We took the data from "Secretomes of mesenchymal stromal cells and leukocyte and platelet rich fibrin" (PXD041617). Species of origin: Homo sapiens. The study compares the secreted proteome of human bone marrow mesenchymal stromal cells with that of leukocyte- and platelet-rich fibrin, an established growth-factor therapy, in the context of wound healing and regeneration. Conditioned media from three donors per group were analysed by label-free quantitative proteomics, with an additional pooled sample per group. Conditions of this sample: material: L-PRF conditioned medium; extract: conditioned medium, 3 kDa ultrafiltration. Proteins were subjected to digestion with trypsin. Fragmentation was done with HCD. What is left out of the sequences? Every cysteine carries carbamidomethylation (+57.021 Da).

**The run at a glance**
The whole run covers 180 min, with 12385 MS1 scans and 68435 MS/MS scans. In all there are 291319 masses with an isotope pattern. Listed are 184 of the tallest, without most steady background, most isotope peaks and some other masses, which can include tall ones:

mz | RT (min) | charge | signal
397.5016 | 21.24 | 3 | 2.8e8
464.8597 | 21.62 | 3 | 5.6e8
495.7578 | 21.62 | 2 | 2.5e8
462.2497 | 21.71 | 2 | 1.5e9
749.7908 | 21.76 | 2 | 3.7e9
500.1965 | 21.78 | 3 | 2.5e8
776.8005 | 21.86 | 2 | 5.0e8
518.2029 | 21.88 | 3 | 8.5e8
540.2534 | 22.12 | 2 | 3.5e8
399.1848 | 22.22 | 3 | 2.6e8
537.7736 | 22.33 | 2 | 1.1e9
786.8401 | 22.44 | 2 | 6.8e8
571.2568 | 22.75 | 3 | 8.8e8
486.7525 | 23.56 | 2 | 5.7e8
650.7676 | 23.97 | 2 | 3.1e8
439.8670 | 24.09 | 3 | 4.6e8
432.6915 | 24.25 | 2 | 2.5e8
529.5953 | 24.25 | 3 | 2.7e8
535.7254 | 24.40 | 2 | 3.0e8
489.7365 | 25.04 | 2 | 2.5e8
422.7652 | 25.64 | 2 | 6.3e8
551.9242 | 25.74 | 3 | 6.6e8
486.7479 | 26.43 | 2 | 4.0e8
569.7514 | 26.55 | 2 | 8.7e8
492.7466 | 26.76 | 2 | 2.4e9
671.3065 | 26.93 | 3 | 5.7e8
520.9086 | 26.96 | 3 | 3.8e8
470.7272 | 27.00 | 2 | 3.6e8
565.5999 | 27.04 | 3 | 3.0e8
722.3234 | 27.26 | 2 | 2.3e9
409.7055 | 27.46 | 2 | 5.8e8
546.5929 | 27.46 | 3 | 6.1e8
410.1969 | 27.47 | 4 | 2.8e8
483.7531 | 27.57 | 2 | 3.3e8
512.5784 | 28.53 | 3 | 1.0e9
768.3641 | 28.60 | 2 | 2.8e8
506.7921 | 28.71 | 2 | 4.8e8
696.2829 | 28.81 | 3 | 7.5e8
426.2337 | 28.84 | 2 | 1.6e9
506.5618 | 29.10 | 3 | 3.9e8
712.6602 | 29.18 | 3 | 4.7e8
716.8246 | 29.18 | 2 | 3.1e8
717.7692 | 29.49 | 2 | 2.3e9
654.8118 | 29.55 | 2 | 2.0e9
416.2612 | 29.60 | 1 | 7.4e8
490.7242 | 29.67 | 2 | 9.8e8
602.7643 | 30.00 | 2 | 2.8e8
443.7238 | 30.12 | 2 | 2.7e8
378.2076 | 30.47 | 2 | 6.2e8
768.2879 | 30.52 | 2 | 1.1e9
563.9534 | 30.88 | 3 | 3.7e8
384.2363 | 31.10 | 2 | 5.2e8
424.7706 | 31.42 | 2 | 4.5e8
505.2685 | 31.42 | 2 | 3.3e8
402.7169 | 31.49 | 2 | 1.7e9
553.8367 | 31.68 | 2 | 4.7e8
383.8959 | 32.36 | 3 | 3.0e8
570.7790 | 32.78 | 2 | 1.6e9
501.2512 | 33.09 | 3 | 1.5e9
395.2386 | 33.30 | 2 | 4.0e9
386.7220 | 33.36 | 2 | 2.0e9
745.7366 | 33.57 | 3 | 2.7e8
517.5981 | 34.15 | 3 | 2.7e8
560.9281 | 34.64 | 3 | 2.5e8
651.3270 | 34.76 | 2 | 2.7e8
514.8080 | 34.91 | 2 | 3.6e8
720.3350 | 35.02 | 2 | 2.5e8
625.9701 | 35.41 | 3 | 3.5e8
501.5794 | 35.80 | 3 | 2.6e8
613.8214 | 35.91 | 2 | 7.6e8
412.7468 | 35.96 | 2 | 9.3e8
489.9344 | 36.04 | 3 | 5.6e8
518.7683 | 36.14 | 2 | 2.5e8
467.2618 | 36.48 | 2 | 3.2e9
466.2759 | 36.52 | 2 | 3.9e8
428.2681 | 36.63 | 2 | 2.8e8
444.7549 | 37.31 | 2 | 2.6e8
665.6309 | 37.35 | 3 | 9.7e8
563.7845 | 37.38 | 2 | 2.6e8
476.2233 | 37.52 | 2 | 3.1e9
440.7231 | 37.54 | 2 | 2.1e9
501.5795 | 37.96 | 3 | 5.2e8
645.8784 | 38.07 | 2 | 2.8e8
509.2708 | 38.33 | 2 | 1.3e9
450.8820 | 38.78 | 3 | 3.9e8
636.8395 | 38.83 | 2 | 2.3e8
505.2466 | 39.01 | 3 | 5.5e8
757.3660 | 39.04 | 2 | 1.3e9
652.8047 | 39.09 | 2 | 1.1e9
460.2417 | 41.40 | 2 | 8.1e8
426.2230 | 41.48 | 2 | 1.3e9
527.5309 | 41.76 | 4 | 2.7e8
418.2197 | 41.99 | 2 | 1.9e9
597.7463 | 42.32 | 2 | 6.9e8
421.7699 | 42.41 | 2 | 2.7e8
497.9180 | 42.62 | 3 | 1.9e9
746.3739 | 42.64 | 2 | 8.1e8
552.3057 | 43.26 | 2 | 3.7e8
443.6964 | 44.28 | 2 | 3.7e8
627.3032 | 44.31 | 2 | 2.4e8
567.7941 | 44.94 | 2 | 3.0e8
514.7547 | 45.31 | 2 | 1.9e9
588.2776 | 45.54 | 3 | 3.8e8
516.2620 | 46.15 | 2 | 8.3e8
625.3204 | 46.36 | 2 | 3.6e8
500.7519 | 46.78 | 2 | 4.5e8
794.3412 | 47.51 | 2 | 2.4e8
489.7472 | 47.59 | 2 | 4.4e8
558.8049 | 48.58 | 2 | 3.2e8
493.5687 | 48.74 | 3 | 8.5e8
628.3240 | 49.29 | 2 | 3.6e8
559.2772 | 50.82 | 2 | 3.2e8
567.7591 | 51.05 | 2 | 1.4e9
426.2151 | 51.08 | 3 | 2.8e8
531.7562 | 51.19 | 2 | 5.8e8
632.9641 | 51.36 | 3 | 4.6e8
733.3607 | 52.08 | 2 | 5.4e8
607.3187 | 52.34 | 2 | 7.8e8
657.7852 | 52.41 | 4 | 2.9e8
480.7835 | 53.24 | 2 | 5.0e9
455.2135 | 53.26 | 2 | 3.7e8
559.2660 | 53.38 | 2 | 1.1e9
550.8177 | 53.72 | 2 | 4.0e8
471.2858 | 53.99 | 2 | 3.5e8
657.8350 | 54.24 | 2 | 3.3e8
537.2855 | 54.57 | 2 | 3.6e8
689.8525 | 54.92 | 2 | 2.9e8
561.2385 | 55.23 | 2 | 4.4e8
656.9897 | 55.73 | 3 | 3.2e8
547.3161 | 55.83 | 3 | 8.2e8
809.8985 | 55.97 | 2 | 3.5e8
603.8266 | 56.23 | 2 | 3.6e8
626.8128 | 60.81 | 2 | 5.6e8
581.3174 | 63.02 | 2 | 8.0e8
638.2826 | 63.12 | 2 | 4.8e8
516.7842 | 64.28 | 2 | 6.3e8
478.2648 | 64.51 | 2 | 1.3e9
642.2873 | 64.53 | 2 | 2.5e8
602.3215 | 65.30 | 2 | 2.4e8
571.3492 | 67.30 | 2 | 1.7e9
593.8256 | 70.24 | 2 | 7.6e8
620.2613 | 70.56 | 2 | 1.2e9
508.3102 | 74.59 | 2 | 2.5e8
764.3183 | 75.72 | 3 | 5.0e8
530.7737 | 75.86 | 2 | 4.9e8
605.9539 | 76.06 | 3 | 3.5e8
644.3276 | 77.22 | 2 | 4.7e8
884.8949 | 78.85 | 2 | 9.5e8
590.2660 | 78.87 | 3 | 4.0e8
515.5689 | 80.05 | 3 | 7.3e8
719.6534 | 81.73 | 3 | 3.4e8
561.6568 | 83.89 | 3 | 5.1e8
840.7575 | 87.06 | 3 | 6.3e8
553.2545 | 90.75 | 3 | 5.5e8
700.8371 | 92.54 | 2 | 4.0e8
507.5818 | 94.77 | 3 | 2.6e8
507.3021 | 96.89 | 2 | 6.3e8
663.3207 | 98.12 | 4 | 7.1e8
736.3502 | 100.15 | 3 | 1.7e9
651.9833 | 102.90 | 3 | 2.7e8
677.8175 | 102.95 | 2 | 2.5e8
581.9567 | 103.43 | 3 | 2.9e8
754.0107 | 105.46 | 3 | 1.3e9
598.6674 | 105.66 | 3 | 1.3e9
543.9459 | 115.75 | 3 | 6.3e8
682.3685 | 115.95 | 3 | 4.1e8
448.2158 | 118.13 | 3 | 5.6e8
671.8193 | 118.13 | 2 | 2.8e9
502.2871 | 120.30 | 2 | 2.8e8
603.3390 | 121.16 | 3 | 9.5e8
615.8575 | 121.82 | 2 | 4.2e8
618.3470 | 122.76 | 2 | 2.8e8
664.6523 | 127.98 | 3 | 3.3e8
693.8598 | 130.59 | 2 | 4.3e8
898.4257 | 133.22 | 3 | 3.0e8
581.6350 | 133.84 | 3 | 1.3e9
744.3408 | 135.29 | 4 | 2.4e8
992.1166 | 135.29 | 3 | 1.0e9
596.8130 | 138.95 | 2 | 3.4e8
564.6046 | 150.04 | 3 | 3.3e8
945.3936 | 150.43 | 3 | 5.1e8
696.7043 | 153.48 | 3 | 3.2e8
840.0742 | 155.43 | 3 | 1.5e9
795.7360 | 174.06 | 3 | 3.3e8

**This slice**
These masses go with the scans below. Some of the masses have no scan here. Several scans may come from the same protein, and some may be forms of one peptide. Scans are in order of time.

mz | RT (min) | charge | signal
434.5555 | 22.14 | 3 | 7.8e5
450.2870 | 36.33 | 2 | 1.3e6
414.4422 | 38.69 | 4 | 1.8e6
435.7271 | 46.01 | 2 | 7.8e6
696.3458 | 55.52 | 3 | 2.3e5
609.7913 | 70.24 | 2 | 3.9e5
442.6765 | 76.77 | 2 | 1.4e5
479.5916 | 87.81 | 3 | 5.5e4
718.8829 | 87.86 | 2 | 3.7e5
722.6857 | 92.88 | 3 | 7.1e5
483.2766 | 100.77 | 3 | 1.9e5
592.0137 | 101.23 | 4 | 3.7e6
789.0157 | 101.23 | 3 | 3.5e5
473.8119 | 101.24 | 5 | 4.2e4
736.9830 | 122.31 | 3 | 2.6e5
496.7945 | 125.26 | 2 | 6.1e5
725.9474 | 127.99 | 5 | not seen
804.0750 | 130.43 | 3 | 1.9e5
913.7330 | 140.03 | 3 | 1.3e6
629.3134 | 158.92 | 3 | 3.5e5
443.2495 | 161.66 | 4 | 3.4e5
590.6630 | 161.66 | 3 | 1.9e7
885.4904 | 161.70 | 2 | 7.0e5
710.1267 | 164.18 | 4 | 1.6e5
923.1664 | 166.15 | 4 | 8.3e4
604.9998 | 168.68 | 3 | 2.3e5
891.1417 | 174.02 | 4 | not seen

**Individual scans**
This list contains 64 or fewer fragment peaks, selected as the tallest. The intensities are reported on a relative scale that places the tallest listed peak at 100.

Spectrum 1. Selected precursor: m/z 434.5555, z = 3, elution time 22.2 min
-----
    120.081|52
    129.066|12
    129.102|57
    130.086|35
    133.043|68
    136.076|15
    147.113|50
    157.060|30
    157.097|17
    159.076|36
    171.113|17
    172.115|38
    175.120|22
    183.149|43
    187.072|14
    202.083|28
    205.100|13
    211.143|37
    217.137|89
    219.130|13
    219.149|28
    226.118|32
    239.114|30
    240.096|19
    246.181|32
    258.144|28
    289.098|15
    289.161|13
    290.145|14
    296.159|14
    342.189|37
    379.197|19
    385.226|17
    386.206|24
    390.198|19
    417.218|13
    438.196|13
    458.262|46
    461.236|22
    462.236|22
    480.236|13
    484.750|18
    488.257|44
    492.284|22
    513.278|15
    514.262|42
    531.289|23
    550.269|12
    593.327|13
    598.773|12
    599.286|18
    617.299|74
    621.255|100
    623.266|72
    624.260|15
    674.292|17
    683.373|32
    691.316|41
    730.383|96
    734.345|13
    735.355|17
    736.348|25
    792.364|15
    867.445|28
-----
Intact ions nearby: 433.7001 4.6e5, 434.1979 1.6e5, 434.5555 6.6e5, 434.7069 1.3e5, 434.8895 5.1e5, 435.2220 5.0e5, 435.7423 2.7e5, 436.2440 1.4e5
Call: LPPTTTCQQQK
Confidence: confident, 99%
Peak labels: 129.102 is y1-H2O | 130.086 is y1-NH3 | 133.043 is Imm-C(cam) | 147.113 is y1 | 183.149 is a2 | 211.143 is b2 | 258.144 is y2-NH3 | 296.159 is int. PPT | 386.206 is y3-NH3 | 492.284 is b5-H2O | 513.278 is y4-H2O | 514.262 is y4-NH3 | 531.289 is y4 | 593.327 is b6-H2O | 674.292 is y5-NH3 | 691.316 is y5 | 792.364 is y6

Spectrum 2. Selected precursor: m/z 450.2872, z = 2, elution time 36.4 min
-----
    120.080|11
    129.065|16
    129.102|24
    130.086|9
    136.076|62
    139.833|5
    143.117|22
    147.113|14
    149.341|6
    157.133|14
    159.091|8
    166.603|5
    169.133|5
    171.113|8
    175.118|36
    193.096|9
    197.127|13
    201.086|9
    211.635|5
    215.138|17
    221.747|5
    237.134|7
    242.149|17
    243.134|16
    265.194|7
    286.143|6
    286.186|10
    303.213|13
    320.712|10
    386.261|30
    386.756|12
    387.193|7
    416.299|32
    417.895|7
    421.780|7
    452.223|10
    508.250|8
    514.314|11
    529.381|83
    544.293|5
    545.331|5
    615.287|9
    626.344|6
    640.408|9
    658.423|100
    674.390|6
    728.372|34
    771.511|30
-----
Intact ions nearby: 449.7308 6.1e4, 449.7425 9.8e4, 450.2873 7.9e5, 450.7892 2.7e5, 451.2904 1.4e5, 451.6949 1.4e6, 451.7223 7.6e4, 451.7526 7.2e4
Call: QLLELRK
Confidence: likely, 65%
Alternative assignments: LQEILRK - unlikely, 15%; AGIIELKR - unlikely, 5%
More than one sequence is compatible with the scan.
Peak labels (best match): 129.102 is y1-H2O | 130.086 is y1-NH3 | 147.113 is y1 | 242.149 is b2 | 286.186 is y2-NH3 | 303.213 is y2 | 320.712 is y5-H2O++ | 386.261 is y6++ | 416.299 is y3 | 545.331 is y4 | 640.408 is y5-H2O | 658.423 is y5 | 771.511 is y6

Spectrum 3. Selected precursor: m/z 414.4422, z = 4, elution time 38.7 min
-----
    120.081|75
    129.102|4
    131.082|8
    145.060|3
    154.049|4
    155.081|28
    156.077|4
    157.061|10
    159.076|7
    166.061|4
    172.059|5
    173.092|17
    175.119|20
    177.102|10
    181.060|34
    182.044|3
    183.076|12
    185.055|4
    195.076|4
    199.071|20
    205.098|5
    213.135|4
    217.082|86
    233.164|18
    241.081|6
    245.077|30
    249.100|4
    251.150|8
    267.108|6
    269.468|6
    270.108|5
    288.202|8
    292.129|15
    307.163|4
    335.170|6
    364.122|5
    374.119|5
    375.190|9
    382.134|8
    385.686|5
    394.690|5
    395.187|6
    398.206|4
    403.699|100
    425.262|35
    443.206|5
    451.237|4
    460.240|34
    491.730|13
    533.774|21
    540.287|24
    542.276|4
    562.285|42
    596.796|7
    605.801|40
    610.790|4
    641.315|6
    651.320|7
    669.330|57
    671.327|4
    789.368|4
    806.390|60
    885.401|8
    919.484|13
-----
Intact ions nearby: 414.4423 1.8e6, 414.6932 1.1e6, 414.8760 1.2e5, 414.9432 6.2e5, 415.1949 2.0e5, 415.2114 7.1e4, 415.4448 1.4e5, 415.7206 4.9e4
Call: DEEASGFIHEDHLR
Confidence: confident, 99%
Peak labels: 120.081 is Imm-F | 131.082 is int. AS-CO | 145.060 is int. SG | 159.076 is int. AS | 175.119 is y1 | 177.102 is int. GF-CO | 205.098 is int. GF | 213.135 is y3++ | 217.082 is a2 | 245.077 is b2 | 249.100 is int. HE-H2O | 251.150 is int. IH | 267.108 is int. HE | 269.468 is y6+++ | 288.202 is y2 | 292.129 is int. SGF | 307.163 is y7+++ | 335.170 is y5++ | 364.122 is int. HED-H2O | 374.119 is b3 | 375.190 is y9+++ | 382.134 is int. HED | 385.686 is y13++++ | 394.690 is y6-H2O++ | 395.187 is y6-NH3++ | 403.699 is y6++ | 425.262 is y3 | 451.237 is y7-H2O++ | 460.240 is y7++ | 533.774 is y8++ | 540.287 is y4 | 562.285 is y9++ | 596.796 is y10-H2O++ | 605.801 is y10++ | 641.315 is y11++ | 651.320 is y5-H2O | 669.330 is y5 | 789.368 is y6-NH3 | 806.390 is y6

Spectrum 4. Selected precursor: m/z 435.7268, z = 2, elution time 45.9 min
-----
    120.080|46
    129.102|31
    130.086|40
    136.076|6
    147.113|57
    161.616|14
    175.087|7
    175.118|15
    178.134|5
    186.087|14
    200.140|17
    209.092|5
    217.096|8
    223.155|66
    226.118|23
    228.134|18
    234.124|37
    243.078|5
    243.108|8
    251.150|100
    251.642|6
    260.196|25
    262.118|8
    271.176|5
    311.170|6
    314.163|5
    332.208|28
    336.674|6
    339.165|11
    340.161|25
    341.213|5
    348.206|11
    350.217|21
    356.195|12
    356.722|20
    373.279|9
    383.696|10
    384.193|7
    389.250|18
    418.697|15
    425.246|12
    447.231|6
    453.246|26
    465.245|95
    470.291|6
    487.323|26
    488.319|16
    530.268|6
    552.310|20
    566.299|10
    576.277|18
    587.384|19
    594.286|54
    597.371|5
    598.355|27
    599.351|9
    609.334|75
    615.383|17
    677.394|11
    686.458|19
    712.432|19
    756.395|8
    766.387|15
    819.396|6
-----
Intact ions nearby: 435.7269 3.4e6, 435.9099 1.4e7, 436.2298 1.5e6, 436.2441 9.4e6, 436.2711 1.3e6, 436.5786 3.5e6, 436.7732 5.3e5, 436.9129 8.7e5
Call: NFGYTLR
Confidence: probable, 85%
Peak labels: 120.080 is Imm-F | 136.076 is Imm-Y | 175.118 is y1 | 234.124 is a2 | 262.118 is b2 | 271.176 is y2-NH3 | 389.250 is y3 | 552.310 is y4 | 609.334 is y5 | 756.395 is y6
Apparently also in the isolation window: HLVDEPQNLIK [z=3] - 147.113 is y1 | 251.150 is b2 | 260.196 is y2 | 350.217 is b3 | 373.279 is y3 | 465.245 is b4 | 487.323 is y4 | 594.286 is b5 | 615.383 is y5 | 712.432 is y6 | 819.396 is b7

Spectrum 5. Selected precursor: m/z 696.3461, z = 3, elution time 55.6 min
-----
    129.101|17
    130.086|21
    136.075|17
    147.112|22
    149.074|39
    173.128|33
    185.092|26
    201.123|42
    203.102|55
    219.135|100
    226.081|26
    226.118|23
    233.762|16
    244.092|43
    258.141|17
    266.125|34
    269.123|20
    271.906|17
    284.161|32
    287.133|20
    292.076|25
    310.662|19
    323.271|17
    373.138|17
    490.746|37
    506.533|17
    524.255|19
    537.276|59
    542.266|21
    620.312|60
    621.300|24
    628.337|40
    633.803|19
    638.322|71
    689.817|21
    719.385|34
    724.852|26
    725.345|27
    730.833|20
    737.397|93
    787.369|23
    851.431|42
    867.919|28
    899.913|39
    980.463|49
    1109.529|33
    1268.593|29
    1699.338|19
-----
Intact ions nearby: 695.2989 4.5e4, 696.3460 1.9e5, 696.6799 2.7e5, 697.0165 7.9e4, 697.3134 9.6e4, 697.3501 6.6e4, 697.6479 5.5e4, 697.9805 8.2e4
Call: HQGTITVNEEGTQATTVTTV
Confidence: probable, 90%
Peak labels: 185.092 is int. TT-H2O | 201.123 is y2-H2O | 203.102 is int. TT | 219.135 is y2 | 226.081 is int. NE-H2O | 244.092 is int. NE | 266.125 is b2 | 269.123 is int. QGT-H2O | 287.133 is int. QGT | 310.662 is b6-H2O++ | 373.138 is int. NEE | 490.746 is b9++ | 537.276 is b5 | 620.312 is b6-H2O | 621.300 is b6-NH3 | 638.322 is b6 | 689.817 is b13-NH3++ | 719.385 is b7-H2O | 724.852 is b14-H2O++ | 725.345 is b14-NH3++ | 737.397 is b7 | 851.431 is b8 | 980.463 is b9 | 1109.529 is b10

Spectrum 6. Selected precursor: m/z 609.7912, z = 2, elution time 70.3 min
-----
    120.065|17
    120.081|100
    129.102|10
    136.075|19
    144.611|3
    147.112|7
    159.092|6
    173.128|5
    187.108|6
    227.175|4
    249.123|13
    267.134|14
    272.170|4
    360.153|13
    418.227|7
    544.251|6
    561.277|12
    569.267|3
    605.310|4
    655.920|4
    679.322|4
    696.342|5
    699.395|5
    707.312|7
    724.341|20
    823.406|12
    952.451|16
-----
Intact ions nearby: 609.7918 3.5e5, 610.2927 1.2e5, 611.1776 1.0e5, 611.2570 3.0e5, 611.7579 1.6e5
Call: KGNFNYVEFT
Confidence: confident, 99%
Peak labels: 120.065 is y1 | 120.081 is Imm-F | 136.075 is Imm-Y | 249.123 is y2-H2O | 267.134 is y2 | 272.170 is a3 | 544.251 is b5-NH3 | 561.277 is b5 | 696.342 is a6 | 707.312 is b6-NH3 | 724.341 is b6 | 823.406 is b7 | 952.451 is b8

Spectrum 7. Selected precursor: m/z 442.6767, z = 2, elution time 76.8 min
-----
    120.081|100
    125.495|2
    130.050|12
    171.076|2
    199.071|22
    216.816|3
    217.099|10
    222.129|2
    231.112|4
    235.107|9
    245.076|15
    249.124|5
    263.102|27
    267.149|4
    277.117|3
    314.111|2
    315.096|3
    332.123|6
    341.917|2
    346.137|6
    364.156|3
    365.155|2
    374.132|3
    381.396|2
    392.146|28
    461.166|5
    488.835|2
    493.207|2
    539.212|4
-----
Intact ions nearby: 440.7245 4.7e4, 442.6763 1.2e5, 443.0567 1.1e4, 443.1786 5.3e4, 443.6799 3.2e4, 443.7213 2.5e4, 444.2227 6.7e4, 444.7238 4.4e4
Call: no reliable match

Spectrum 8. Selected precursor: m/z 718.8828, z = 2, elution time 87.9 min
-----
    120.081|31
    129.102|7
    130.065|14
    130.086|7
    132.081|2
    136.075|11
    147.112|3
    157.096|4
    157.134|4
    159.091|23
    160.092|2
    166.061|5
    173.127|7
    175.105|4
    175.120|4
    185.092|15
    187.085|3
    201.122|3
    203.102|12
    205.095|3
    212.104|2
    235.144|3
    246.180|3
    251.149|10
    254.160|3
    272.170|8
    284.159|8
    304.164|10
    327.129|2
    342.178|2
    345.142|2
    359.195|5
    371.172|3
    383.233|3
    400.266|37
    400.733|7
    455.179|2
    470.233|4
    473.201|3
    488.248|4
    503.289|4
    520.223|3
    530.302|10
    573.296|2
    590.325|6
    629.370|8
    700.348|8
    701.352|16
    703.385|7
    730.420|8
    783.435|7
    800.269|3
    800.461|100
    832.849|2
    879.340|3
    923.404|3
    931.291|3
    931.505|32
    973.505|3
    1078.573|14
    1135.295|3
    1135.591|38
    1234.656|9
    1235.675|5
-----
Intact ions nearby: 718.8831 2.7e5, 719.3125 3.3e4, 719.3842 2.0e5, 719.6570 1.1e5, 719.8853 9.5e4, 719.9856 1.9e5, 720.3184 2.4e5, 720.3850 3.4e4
Call: TTVGFMPLSTQVR
Confidence: confident, 99%
Peak labels: 120.081 is Imm-F | 129.102 is int. VG-CO | 157.096 is int. VG | 173.127 is int. TV-CO | 175.105 is a2 | 175.120 is y1 | 185.092 is b2-H2O | 201.122 is int. TV | 203.102 is b2 | 205.095 is int. GF | 284.159 is b3-H2O | 304.164 is int. VGF | 359.195 is b4 | 400.733 is y7++ | 488.248 is b5-H2O | 503.289 is y4 | 573.296 is y5-NH3 | 590.325 is y5 | 783.435 is y7-NH3 | 800.461 is y7 | 931.505 is y8 | 1078.573 is y9 | 1135.591 is y10 | 1234.656 is y11

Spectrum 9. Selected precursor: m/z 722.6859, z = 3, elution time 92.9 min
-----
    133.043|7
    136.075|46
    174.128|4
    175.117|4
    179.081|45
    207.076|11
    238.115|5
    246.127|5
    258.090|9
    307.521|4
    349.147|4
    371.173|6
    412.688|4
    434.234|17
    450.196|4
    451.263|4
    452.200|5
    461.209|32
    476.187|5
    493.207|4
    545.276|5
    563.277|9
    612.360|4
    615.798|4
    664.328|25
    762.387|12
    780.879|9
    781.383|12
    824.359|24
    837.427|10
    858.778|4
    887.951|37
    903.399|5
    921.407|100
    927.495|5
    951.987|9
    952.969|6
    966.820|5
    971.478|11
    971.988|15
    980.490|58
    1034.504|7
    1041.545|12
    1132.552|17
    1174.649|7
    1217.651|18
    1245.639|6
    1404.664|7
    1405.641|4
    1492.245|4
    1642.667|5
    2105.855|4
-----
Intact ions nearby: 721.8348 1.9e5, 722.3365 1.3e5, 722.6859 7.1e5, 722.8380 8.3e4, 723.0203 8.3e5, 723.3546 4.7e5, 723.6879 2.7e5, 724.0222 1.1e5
Call: (+43.01)-YGQTIRPICLPCTEGTTR
Confidence: probable, 85%
Peak labels: 133.043 is Imm-C(cam) | 136.075 is Imm-Y | 175.117 is y1 | 179.081 is a1 | 207.076 is b1 | 258.090 is int. PC | 371.173 is int. PIC | 412.688 is y7++ | 434.234 is y4 | 452.200 is y8-H2O++ | 461.209 is y8++ | 476.187 is b4-NH3 | 493.207 is b4 | 545.276 is y5-H2O | 563.277 is y5 | 664.328 is y6 | 762.387 is b6 | 780.879 is y13++ | 781.383 is y13++ iso1 | 824.359 is y7 | 837.427 is y14++ | 887.951 is y15++ | 903.399 is y8-H2O | 921.407 is y8 | 951.987 is y16++ | 971.478 is y17-H2O++ | 971.988 is y17-NH3++ | 980.490 is y17++ | 1034.504 is y9 | 1132.552 is b9 | 1217.651 is a10 | 1245.639 is b10 | 1404.664 is y12

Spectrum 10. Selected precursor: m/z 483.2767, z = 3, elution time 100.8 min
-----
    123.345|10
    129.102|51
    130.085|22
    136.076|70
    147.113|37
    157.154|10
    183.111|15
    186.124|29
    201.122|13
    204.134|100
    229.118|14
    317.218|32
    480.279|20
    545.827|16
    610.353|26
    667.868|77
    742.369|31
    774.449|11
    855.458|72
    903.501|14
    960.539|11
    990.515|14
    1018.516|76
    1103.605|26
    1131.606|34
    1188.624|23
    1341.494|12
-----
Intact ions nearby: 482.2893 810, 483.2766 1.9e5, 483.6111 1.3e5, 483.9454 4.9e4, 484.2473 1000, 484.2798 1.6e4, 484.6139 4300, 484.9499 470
Call: IDEIRDLLYIGK
Confidence: confident, 99%
Peak labels: 129.102 is y1-H2O | 130.085 is y1-NH3 | 136.076 is Imm-Y | 147.113 is y1 | 186.124 is y2-H2O | 201.122 is a2 | 204.134 is y2 | 229.118 is b2 | 317.218 is y3 | 480.279 is y4 | 545.827 is y9++ | 610.353 is y10++ | 667.868 is y11++ | 742.369 is b6 | 855.458 is b7 | 960.539 is y8-NH3 | 1103.605 is a9 | 1131.606 is b9

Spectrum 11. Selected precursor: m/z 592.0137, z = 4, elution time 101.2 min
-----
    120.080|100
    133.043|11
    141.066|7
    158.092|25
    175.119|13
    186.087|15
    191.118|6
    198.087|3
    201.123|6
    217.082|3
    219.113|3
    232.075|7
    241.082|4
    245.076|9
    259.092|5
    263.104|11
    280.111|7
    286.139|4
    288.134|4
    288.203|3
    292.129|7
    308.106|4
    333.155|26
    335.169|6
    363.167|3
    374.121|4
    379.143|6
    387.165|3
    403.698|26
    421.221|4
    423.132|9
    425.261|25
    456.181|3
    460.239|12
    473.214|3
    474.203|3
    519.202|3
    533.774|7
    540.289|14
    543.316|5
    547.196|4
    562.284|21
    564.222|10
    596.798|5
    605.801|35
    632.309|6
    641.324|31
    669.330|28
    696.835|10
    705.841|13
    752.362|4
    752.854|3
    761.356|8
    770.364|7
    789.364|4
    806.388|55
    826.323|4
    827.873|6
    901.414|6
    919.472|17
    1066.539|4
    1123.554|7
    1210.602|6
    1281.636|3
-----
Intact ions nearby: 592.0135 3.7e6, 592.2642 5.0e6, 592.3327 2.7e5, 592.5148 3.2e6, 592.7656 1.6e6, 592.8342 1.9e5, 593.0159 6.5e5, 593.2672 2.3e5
Compared with scan 3, the neutral mass is about 710.29 Da heavier. Shared peaks include that scan's y5++, y6, y6++, y7++, y8++, y9++, y10++ and y11++.
Call: NAFACFDEEASGFIHEDHLR
Confidence: confident, 99%
Peak labels: 120.080 is Imm-F | 133.043 is Imm-C(cam) | 158.092 is a2 | 175.119 is y1 | 186.087 is b2 | 191.118 is int. AF-CO | 217.082 is int. DE-CO | 219.113 is int. AF | 232.075 is int. AC | 241.082 is int. EE-H2O | 245.076 is int. DE | 259.092 is int. EE | 263.104 is int. FD | 280.111 is int. CF-CO | 288.203 is y2 | 292.129 is int. SGF | 308.106 is int. CF | 333.155 is b3 | 335.169 is y5++ | 363.167 is int. ASGF | 374.121 is int. DEE | 379.143 is int. FAC | 387.165 is b4-NH3 | 403.698 is y6++ | 423.132 is int. CFD | 425.261 is y3 | 460.239 is y7++ | 533.774 is y8++ | 540.289 is y4 | 547.196 is b5-NH3 | 562.284 is y9++ | 564.222 is b5 | 596.798 is y10-H2O++ | 605.801 is y10++ | 632.309 is y11-H2O++ | 641.324 is y11++ | 669.330 is y5 | 696.835 is y12-H2O++ | 705.841 is y12++ | 761.356 is y13-H2O++ | 770.364 is y13++ | 789.364 is y6-NH3 | 806.388 is y6 | 826.323 is b7 | 827.873 is y14++ | 901.414 is y15++ | 919.472 is y7 | 1066.539 is y8 | 1123.554 is y9 | 1210.602 is y10 | 1281.636 is y11

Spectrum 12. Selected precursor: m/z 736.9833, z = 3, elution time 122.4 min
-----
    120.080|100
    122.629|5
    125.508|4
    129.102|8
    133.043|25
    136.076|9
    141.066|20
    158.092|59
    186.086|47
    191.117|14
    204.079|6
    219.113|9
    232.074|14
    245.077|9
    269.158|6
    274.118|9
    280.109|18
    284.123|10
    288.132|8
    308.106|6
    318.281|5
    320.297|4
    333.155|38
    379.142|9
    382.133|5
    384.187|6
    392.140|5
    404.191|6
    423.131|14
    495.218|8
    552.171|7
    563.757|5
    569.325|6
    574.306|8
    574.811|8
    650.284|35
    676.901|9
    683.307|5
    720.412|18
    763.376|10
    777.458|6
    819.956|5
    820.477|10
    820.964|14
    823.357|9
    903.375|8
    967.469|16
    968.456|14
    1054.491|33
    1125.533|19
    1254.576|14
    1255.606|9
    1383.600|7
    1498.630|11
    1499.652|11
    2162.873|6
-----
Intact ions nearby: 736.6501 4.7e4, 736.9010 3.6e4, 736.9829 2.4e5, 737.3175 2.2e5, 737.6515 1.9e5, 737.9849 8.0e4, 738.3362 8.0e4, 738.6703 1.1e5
Compared with scan 11, the neutral mass is about 156.10 Da lighter. The peaks in common include scan 11's b2 and b3. Moved by the same mass: scan 11's y3 to 269.158 (y2 here), y4 to 384.187 (y3 here), y6 to 650.284 (y5 here), y7 to 763.376 (y6 here), y9 to 967.469 (y8 here).
Call: NAFACFDEEASGFIHEDHL
Confidence: confident, 99%
Peak labels: 120.080 is Imm-F | 133.043 is Imm-C(cam) | 158.092 is a2 | 186.086 is b2 | 191.117 is int. AF-CO | 204.079 is int. AC-CO | 219.113 is int. AF | 232.074 is int. AC | 245.077 is int. DE | 269.158 is y2 | 280.109 is int. CF-CO | 308.106 is int. CF | 333.155 is b3 | 379.142 is int. FAC | 382.133 is int. HED | 384.187 is y3 | 392.140 is int. FDE | 404.191 is b4 | 423.131 is int. CFD | 495.218 is y4-H2O | 552.171 is int. CFDE | 650.284 is y5 | 683.307 is y12-H2O++ | 763.376 is y6 | 823.357 is y14++ | 903.375 is y15++ | 967.469 is y8 | 1054.491 is y9 | 1125.533 is y10 | 1254.576 is y11 | 1383.600 is y12 | 1498.630 is y13

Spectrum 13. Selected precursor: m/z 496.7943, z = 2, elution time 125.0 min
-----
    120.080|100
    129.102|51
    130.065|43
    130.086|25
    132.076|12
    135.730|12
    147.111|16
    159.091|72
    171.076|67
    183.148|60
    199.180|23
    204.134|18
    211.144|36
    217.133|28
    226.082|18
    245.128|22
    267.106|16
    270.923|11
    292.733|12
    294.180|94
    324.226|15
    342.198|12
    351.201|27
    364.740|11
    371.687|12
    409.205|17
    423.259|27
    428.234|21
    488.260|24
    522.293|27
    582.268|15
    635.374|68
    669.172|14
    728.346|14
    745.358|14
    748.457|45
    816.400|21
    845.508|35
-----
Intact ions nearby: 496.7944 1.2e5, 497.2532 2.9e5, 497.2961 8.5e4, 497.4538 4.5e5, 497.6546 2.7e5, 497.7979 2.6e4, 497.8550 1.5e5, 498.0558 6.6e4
Call: FPILLDFK
Confidence: confident, 99%
Peak labels: 120.080 is Imm-F | 129.102 is y1-H2O | 130.086 is y1-NH3 | 147.111 is y1 | 183.148 is int. PI-CO | 211.144 is int. PI | 217.133 is a2 | 245.128 is b2 | 294.180 is y2 | 324.226 is int. PIL | 342.198 is int. LLD | 409.205 is y3 | 423.259 is y7++ | 522.293 is y4 | 635.374 is y5 | 748.457 is y6 | 845.508 is y7

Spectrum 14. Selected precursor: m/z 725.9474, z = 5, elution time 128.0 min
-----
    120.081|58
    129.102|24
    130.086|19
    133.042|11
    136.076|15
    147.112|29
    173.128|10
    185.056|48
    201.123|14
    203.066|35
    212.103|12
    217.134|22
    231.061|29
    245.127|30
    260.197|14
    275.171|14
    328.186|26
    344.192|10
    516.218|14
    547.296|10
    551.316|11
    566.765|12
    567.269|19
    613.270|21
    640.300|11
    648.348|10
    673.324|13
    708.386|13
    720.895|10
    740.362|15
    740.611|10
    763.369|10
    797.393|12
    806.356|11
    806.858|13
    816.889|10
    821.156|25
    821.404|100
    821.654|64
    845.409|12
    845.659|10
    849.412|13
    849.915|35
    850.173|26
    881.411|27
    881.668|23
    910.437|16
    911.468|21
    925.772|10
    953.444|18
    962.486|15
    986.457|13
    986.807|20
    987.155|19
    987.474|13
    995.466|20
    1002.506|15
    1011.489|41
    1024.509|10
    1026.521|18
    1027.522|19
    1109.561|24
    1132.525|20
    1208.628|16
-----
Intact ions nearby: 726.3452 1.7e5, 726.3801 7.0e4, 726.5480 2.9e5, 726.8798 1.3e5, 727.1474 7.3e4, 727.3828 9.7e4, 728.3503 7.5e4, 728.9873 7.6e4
Call: unidentified

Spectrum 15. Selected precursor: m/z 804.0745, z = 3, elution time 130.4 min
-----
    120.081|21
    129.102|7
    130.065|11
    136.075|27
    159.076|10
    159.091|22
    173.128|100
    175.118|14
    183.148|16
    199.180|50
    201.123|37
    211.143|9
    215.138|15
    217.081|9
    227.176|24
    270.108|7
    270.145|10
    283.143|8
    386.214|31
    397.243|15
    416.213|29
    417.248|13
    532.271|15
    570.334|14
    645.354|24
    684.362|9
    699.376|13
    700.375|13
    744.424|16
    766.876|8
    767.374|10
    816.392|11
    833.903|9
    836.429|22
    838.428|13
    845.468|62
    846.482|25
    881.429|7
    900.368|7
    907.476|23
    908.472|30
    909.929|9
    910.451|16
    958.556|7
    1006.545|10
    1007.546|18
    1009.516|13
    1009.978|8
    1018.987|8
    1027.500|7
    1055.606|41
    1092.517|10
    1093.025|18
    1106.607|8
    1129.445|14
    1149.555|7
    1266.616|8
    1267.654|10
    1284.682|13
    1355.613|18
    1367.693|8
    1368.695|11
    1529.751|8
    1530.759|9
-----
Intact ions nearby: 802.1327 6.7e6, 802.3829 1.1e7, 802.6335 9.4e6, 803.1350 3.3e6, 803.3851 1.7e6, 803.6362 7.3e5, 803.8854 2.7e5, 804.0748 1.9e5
Call: ILMTDGLHNMGGDPITVIDEIR
Confidence: confident, 99%
Peak labels: 175.118 is y1 | 199.180 is a2 | 227.176 is b2 | 270.108 is int. GDP | 417.248 is y3 | 532.271 is y4 | 645.354 is y5 | 744.424 is y6 | 833.903 is b16++ | 845.468 is y7 | 910.451 is y17-NH3++ | 958.556 is y8 | 1055.606 is y9 | 1092.517 is y20++ | 1093.025 is y20++ iso1 | 1267.654 is y12-NH3 | 1284.682 is y12 | 1355.613 is b13 | 1529.751 is y14 | 1530.759 is y14 iso1

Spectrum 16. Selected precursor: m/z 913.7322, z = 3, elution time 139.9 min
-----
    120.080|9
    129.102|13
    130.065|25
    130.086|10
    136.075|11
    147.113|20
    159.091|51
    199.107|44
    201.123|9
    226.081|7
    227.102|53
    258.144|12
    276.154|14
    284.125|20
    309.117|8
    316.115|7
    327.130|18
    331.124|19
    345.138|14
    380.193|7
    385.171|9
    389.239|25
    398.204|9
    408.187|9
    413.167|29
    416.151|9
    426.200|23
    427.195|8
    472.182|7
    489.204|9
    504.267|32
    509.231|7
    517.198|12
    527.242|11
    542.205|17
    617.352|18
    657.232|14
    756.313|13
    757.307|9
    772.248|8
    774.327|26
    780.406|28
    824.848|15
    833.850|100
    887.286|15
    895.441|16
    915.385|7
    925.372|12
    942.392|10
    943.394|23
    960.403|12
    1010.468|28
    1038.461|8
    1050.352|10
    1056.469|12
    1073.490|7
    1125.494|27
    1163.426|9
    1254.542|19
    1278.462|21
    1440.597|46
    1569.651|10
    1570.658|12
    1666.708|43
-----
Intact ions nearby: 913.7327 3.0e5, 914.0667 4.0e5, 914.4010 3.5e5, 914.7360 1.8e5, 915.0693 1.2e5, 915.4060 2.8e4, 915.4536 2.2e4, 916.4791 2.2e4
Call: ENTVTNDWIPEGEEDDDYLDLEK
Confidence: confident, 99%
Peak labels: 129.102 is y1-H2O | 130.086 is y1-NH3 | 136.075 is Imm-Y | 147.113 is y1 | 159.091 is Imm-W | 199.107 is int. PE-CO | 201.123 is int. TV | 226.081 is b2-H2O | 227.102 is int. PE | 258.144 is y2-H2O | 276.154 is y2 | 284.125 is int. PEG | 316.115 is int. EGE | 327.130 is b3-H2O | 331.124 is int. TND | 345.138 is b3 | 389.239 is y3 | 413.167 is int. PEGE | 426.200 is b4-H2O | 504.267 is y4 | 527.242 is b5-H2O | 542.205 is int. PEGEE | 617.352 is y5 | 657.232 is int. PEGEED | 756.313 is b7-H2O | 757.307 is b7-NH3 | 774.327 is b7 | 780.406 is y6 | 824.848 is y14-H2O++ | 833.850 is y14++ | 895.441 is y7 | 942.392 is b8-H2O | 943.394 is b8-NH3 | 960.403 is b8 | 1010.468 is y8 | 1056.469 is b9-NH3 | 1073.490 is b9 | 1125.494 is y9 | 1254.542 is y10 | 1440.597 is y12 | 1569.651 is y13 | 1570.658 is y13 iso1 | 1666.708 is y14

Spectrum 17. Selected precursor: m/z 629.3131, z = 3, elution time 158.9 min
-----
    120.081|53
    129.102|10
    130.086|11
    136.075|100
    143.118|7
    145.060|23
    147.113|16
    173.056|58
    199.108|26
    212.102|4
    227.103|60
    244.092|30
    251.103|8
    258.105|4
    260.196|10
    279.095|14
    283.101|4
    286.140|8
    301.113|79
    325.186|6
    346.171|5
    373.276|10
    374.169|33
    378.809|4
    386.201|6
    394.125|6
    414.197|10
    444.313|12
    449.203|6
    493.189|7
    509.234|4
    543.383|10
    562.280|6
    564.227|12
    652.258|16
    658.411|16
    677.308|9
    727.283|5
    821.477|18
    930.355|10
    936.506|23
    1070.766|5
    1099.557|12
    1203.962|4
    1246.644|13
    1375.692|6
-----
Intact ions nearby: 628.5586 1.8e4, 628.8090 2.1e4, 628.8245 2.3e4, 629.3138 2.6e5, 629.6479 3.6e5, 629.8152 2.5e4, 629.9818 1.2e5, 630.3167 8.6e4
Call: (+43.01)-EAGIPEFYDYDVALIK
Confidence: probable, 90%
Peak labels: 120.081 is Imm-F | 129.102 is y1-H2O | 130.086 is y1-NH3 | 136.075 is Imm-Y | 145.060 is a1 | 147.113 is y1 | 173.056 is b1 | 199.108 is int. PE-CO | 227.103 is int. PE | 244.092 is b2 | 251.103 is int. YD-CO | 260.196 is y2 | 279.095 is int. YD | 283.101 is b3-H2O | 286.140 is int. DVA | 301.113 is b3 | 373.276 is y3 | 374.169 is int. PEF | 386.201 is a4 | 394.125 is int. DYD | 414.197 is b4 | 444.313 is y4 | 449.203 is int. YDVA | 493.189 is int. DYDV | 543.383 is y5 | 652.258 is int. PEFYD | 658.411 is y6 | 821.477 is y7 | 936.506 is y8 | 1099.557 is y9 | 1246.644 is y10 | 1375.692 is y11

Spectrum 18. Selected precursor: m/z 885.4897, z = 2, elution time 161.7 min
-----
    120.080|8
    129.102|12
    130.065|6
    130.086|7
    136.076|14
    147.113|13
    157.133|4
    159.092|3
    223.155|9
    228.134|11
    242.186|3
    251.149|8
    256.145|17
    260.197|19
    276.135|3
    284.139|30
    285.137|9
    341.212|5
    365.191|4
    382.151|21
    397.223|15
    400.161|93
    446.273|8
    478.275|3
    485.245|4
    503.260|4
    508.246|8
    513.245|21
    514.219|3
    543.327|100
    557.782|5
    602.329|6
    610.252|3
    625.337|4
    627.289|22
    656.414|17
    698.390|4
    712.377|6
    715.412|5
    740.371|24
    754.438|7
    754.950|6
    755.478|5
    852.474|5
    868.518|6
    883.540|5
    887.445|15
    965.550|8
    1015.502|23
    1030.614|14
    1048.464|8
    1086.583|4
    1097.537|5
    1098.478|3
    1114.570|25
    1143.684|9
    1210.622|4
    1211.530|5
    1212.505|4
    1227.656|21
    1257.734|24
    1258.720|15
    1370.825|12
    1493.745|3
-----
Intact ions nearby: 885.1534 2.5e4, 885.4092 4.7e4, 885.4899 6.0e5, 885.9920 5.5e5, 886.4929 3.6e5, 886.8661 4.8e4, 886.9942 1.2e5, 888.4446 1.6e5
Call: DFHINLFQVLPWLK
Confidence: confident, 99%
Peak labels: 120.080 is Imm-F | 129.102 is y1-H2O | 130.086 is y1-NH3 | 147.113 is y1 | 159.092 is Imm-W | 223.155 is int. HI-CO | 228.134 is int. IN | 242.186 is y2-H2O | 251.149 is int. HI | 256.145 is int. PW-CO | 260.197 is y2 | 276.135 is int. FQ | 284.139 is int. PW | 365.191 is int. HIN | 382.151 is b3-H2O | 397.223 is int. LPW | 400.161 is b3 | 446.273 is y3 | 478.275 is int. HINL | 503.260 is int. NLFQ | 508.246 is b8++ | 513.245 is b4 | 543.327 is y4 | 557.782 is b9++ | 610.252 is b5-NH3 | 627.289 is b5 | 656.414 is y5 | 712.377 is a6 | 740.371 is b6 | 754.438 is y12++ | 755.478 is y6 | 883.540 is y7 | 887.445 is b7 | 1015.502 is b8 | 1030.614 is y8 | 1097.537 is b9-NH3 | 1114.570 is b9 | 1143.684 is y9 | 1210.622 is b10-NH3 | 1227.656 is b10 | 1257.734 is y10 | 1370.825 is y11 | 1493.745 is b12-NH3

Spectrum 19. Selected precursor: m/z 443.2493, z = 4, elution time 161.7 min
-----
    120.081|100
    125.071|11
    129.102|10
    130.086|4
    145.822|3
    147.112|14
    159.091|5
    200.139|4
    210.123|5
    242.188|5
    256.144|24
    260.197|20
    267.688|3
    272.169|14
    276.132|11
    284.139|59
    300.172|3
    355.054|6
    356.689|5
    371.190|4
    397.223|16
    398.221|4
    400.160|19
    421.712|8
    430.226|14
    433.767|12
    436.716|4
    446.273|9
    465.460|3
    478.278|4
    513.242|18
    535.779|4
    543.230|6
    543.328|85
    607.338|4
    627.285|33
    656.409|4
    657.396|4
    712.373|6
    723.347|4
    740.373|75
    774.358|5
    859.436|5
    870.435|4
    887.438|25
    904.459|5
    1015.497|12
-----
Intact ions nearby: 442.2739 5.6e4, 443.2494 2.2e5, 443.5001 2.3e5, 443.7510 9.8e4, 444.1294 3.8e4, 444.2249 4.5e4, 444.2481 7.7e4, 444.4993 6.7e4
Same neutral mass as scan 18, at another charge and at about the same time. Recurring here: scan 18's b6, b7, b8, y1, y2, y3, y4 and y5.
Call: DFHINLFQVLPWLK
Confidence: confident, 99%
Peak labels: 120.081 is Imm-F | 129.102 is y1-H2O | 130.086 is y1-NH3 | 147.112 is y1 | 159.091 is Imm-W | 256.144 is int. PW-CO | 260.197 is y2 | 272.169 is y4++ | 276.132 is int. FQ | 284.139 is int. PW | 300.172 is int. WL | 397.223 is int. LPW | 398.221 is int. FHI | 400.160 is b3 | 446.273 is y3 | 478.278 is int. HINL | 513.242 is b4 | 543.328 is y4 | 627.285 is b5 | 656.409 is y5 | 712.373 is a6 | 723.347 is b6-NH3 | 740.373 is b6 | 887.438 is b7 | 1015.497 is b8

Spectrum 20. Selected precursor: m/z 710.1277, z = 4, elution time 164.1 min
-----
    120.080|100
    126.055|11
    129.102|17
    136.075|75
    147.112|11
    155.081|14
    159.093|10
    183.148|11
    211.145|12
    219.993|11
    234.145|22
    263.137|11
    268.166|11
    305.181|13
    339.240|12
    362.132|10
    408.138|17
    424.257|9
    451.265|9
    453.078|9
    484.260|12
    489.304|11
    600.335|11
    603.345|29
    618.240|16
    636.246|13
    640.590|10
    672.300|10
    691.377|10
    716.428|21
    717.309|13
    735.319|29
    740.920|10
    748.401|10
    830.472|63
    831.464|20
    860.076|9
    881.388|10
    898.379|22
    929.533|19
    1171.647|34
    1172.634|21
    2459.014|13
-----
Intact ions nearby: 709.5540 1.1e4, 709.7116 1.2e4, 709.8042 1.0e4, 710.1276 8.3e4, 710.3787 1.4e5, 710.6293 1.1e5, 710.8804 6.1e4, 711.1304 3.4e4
Call: EDYLDVYVFGVGPLVNQVNINALASK
Confidence: probable, 90%
Peak labels: 120.080 is Imm-F | 129.102 is y1-H2O | 136.075 is Imm-Y | 147.112 is y1 | 155.081 is int. GP | 183.148 is int. PL-CO | 211.145 is int. PL | 234.145 is y2 | 263.137 is int. VY | 268.166 is int. GPL | 305.181 is y3 | 408.138 is b3 | 424.257 is int. PLVN | 489.304 is y5 | 603.345 is y6 | 618.240 is b5-H2O | 636.246 is b5 | 716.428 is y7 | 717.309 is b6-H2O | 735.319 is b6 | 740.920 is y14++ | 830.472 is y8 | 898.379 is b7 | 929.533 is y9 | 1171.647 is y11

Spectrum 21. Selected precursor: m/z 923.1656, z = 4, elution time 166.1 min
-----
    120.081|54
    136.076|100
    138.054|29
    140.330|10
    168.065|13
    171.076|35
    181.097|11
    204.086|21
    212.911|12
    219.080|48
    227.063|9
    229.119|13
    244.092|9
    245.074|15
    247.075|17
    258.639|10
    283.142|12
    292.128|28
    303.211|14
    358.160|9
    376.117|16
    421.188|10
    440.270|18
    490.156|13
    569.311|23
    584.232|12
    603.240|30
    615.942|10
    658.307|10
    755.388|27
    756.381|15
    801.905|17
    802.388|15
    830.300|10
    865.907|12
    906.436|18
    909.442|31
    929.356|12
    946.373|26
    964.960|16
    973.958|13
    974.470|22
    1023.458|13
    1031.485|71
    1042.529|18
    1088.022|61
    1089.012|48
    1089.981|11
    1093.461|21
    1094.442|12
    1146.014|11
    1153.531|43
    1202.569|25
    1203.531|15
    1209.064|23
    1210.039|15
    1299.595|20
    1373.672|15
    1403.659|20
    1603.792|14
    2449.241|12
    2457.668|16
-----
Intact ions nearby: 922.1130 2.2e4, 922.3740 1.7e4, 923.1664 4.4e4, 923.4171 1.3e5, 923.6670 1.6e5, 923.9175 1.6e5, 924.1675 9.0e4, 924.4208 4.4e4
Call: DMENLEDVFYQMIDESQSLSLCGMVWEHRK
Confidence: confident, 99%
Peak labels: 120.081 is Imm-F | 136.076 is Imm-Y | 219.080 is a2 | 229.119 is int. ID | 244.092 is int. EN | 245.074 is int. ED | 247.075 is b2 | 292.128 is int. YQ | 303.211 is y2 | 358.160 is int. LED | 376.117 is b3 | 440.270 is y3 | 490.156 is b4 | 569.311 is y4 | 603.240 is b5 | 755.388 is y5 | 801.905 is y13++ | 830.300 is b7-NH3 | 909.442 is y15++ | 929.356 is b8-NH3 | 946.373 is b8 | 964.960 is y16-H2O++ | 973.958 is y16++ | 1031.485 is y17++ | 1042.529 is y8 | 1088.022 is y18++ | 1093.461 is b9 | 1153.531 is y19++ | 1202.569 is y9 | 1209.064 is y20-NH3++

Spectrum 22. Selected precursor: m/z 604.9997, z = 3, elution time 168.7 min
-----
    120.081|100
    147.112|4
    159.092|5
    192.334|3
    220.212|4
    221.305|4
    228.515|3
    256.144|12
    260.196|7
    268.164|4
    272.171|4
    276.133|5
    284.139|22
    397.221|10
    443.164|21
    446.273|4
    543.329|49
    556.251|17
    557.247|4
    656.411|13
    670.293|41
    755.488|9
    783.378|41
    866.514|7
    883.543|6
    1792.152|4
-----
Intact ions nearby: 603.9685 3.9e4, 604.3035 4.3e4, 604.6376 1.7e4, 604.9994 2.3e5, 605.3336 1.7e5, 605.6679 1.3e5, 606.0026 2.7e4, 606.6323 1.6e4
Against scan 19, this peptide measures about 43.01 Da heavier. Recurring here: scan 19's y1, y2, y3, y4, y4++ and y5. Moved by the same mass: scan 19's b3 to 443.164, b4 to 556.251, b5 to 670.293, b6 to 783.378.
Call: (+43.01)-DFHINLFQVLPWLK
Confidence: probable, 90%
Peak labels: 120.081 is Imm-F | 147.112 is y1 | 159.092 is Imm-W | 256.144 is int. PW-CO | 260.196 is y2 | 272.171 is y4++ | 276.133 is int. FQ | 284.139 is int. PW | 397.221 is int. LPW | 443.164 is b3 | 446.273 is y3 | 543.329 is y4 | 556.251 is b4 | 656.411 is y5 | 670.293 is b5 | 755.488 is y6 | 783.378 is b6 | 866.514 is y7-NH3 | 883.543 is y7

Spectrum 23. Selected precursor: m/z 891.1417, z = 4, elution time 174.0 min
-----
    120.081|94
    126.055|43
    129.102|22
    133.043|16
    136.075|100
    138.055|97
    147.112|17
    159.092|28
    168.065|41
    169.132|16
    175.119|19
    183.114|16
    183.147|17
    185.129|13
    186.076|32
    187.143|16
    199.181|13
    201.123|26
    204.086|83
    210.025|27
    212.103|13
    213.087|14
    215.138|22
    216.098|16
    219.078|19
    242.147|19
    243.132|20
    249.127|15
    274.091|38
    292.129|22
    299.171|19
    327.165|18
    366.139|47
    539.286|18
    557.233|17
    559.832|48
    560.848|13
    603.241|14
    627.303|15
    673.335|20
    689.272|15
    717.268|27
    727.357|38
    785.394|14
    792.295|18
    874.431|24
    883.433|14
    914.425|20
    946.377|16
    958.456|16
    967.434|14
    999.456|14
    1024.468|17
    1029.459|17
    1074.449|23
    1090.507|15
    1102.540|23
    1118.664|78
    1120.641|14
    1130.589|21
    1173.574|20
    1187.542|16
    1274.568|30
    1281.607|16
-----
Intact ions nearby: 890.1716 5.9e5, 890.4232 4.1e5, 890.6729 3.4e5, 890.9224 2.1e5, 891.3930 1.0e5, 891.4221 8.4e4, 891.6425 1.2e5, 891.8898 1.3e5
Relative to scan 21, the neutral mass is about 128.10 Da lighter. Recurring here: scan 21's b5 and b8. Moved by the same mass, divided by the ion's charge: scan 21's y2 to 175.119 (y1 here), y5 to 627.303 (y4 here), y8 to 914.425 (y7 here), y17++ to 967.434 (y16++ here).
Call: DMENLEDVFYQMIDESQSLSLCGMVWEHR
Confidence: probable, 90%
Peak labels: 120.081 is Imm-F | 133.043 is Imm-C(cam) | 136.075 is Imm-Y | 159.092 is Imm-W | 175.119 is y1 | 219.078 is a2 | 603.241 is b5 | 627.303 is y4 | 914.425 is y7 | 946.377 is b8 | 967.434 is y16++ | 1074.449 is y8 | 1187.542 is y9 | 1274.568 is y10

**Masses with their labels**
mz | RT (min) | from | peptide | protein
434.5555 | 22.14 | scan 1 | LPPTTTCQQQK | CFB
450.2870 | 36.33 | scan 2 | QLLELRK (uncertain) | -
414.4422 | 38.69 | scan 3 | DEEASGFIHEDHLR | MYL9
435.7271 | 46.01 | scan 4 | NFGYTLR | SERPIND1
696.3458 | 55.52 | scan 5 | HQGTITVNEEGTQATTVTTV | SERPIND1
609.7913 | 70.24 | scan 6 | KGNFNYVEFT | MYL9
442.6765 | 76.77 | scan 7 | unknown | -
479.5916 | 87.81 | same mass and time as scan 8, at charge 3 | TTVGFMPLSTQVR | SERPIND1
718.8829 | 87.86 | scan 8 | TTVGFMPLSTQVR | SERPIND1
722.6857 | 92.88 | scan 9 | (+43.01)-YGQTIRPICLPCTEGTTR | CFB
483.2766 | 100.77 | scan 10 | IDEIRDLLYIGK | CFB
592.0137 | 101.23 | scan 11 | NAFACFDEEASGFIHEDHLR | MYL9
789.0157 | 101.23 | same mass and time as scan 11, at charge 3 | NAFACFDEEASGFIHEDHLR | MYL9
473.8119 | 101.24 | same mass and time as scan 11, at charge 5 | NAFACFDEEASGFIHEDHLR | MYL9
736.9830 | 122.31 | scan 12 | NAFACFDEEASGFIHEDHL | MYL9
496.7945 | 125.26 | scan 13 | FPILLDFK | SERPIND1
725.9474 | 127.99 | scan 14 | unknown | -
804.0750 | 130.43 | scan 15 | ILMTDGLHNMGGDPITVIDEIR | CFB
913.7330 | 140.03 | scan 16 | ENTVTNDWIPEGEEDDDYLDLEK | SERPIND1
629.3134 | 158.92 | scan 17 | (+43.01)-EAGIPEFYDYDVALIK | CFB
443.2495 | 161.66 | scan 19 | DFHINLFQVLPWLK | CFB
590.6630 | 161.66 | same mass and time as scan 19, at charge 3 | DFHINLFQVLPWLK | CFB
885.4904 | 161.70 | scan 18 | DFHINLFQVLPWLK | CFB
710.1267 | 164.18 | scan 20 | EDYLDVYVFGVGPLVNQVNINALASK | CFB
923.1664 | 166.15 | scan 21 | DMENLEDVFYQMIDESQSLSLCGMVWEHRK | CFB
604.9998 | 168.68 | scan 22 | (+43.01)-DFHINLFQVLPWLK | CFB
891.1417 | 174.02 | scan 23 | DMENLEDVFYQMIDESQSLSLCGMVWEHR | CFB

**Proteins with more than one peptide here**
- Scans 1, 9, 10, 15, 17, 18, 19, 20, 21, 22 and 23: 9 peptides of Complement factor B (CFB, P00751). These scans cover residues 385-413, 420-445, 457-486, 566-581, 588-605, 609-619 and 740-753 of its 764 residues.
- Scans 3, 6, 11 and 12: 4 peptides of Myosin regulatory light polypeptide 9 (MYL9, P24844). These scans cover residues 105-124 and 151-160 of its 172 residues.
- Scans 4, 5, 8, 13 and 16: 5 peptides of Heparin cofactor 2 (SERPIND1, P05546). These scans cover residues 62-84, 213-219, 230-237 and 439-468 of its 499 residues.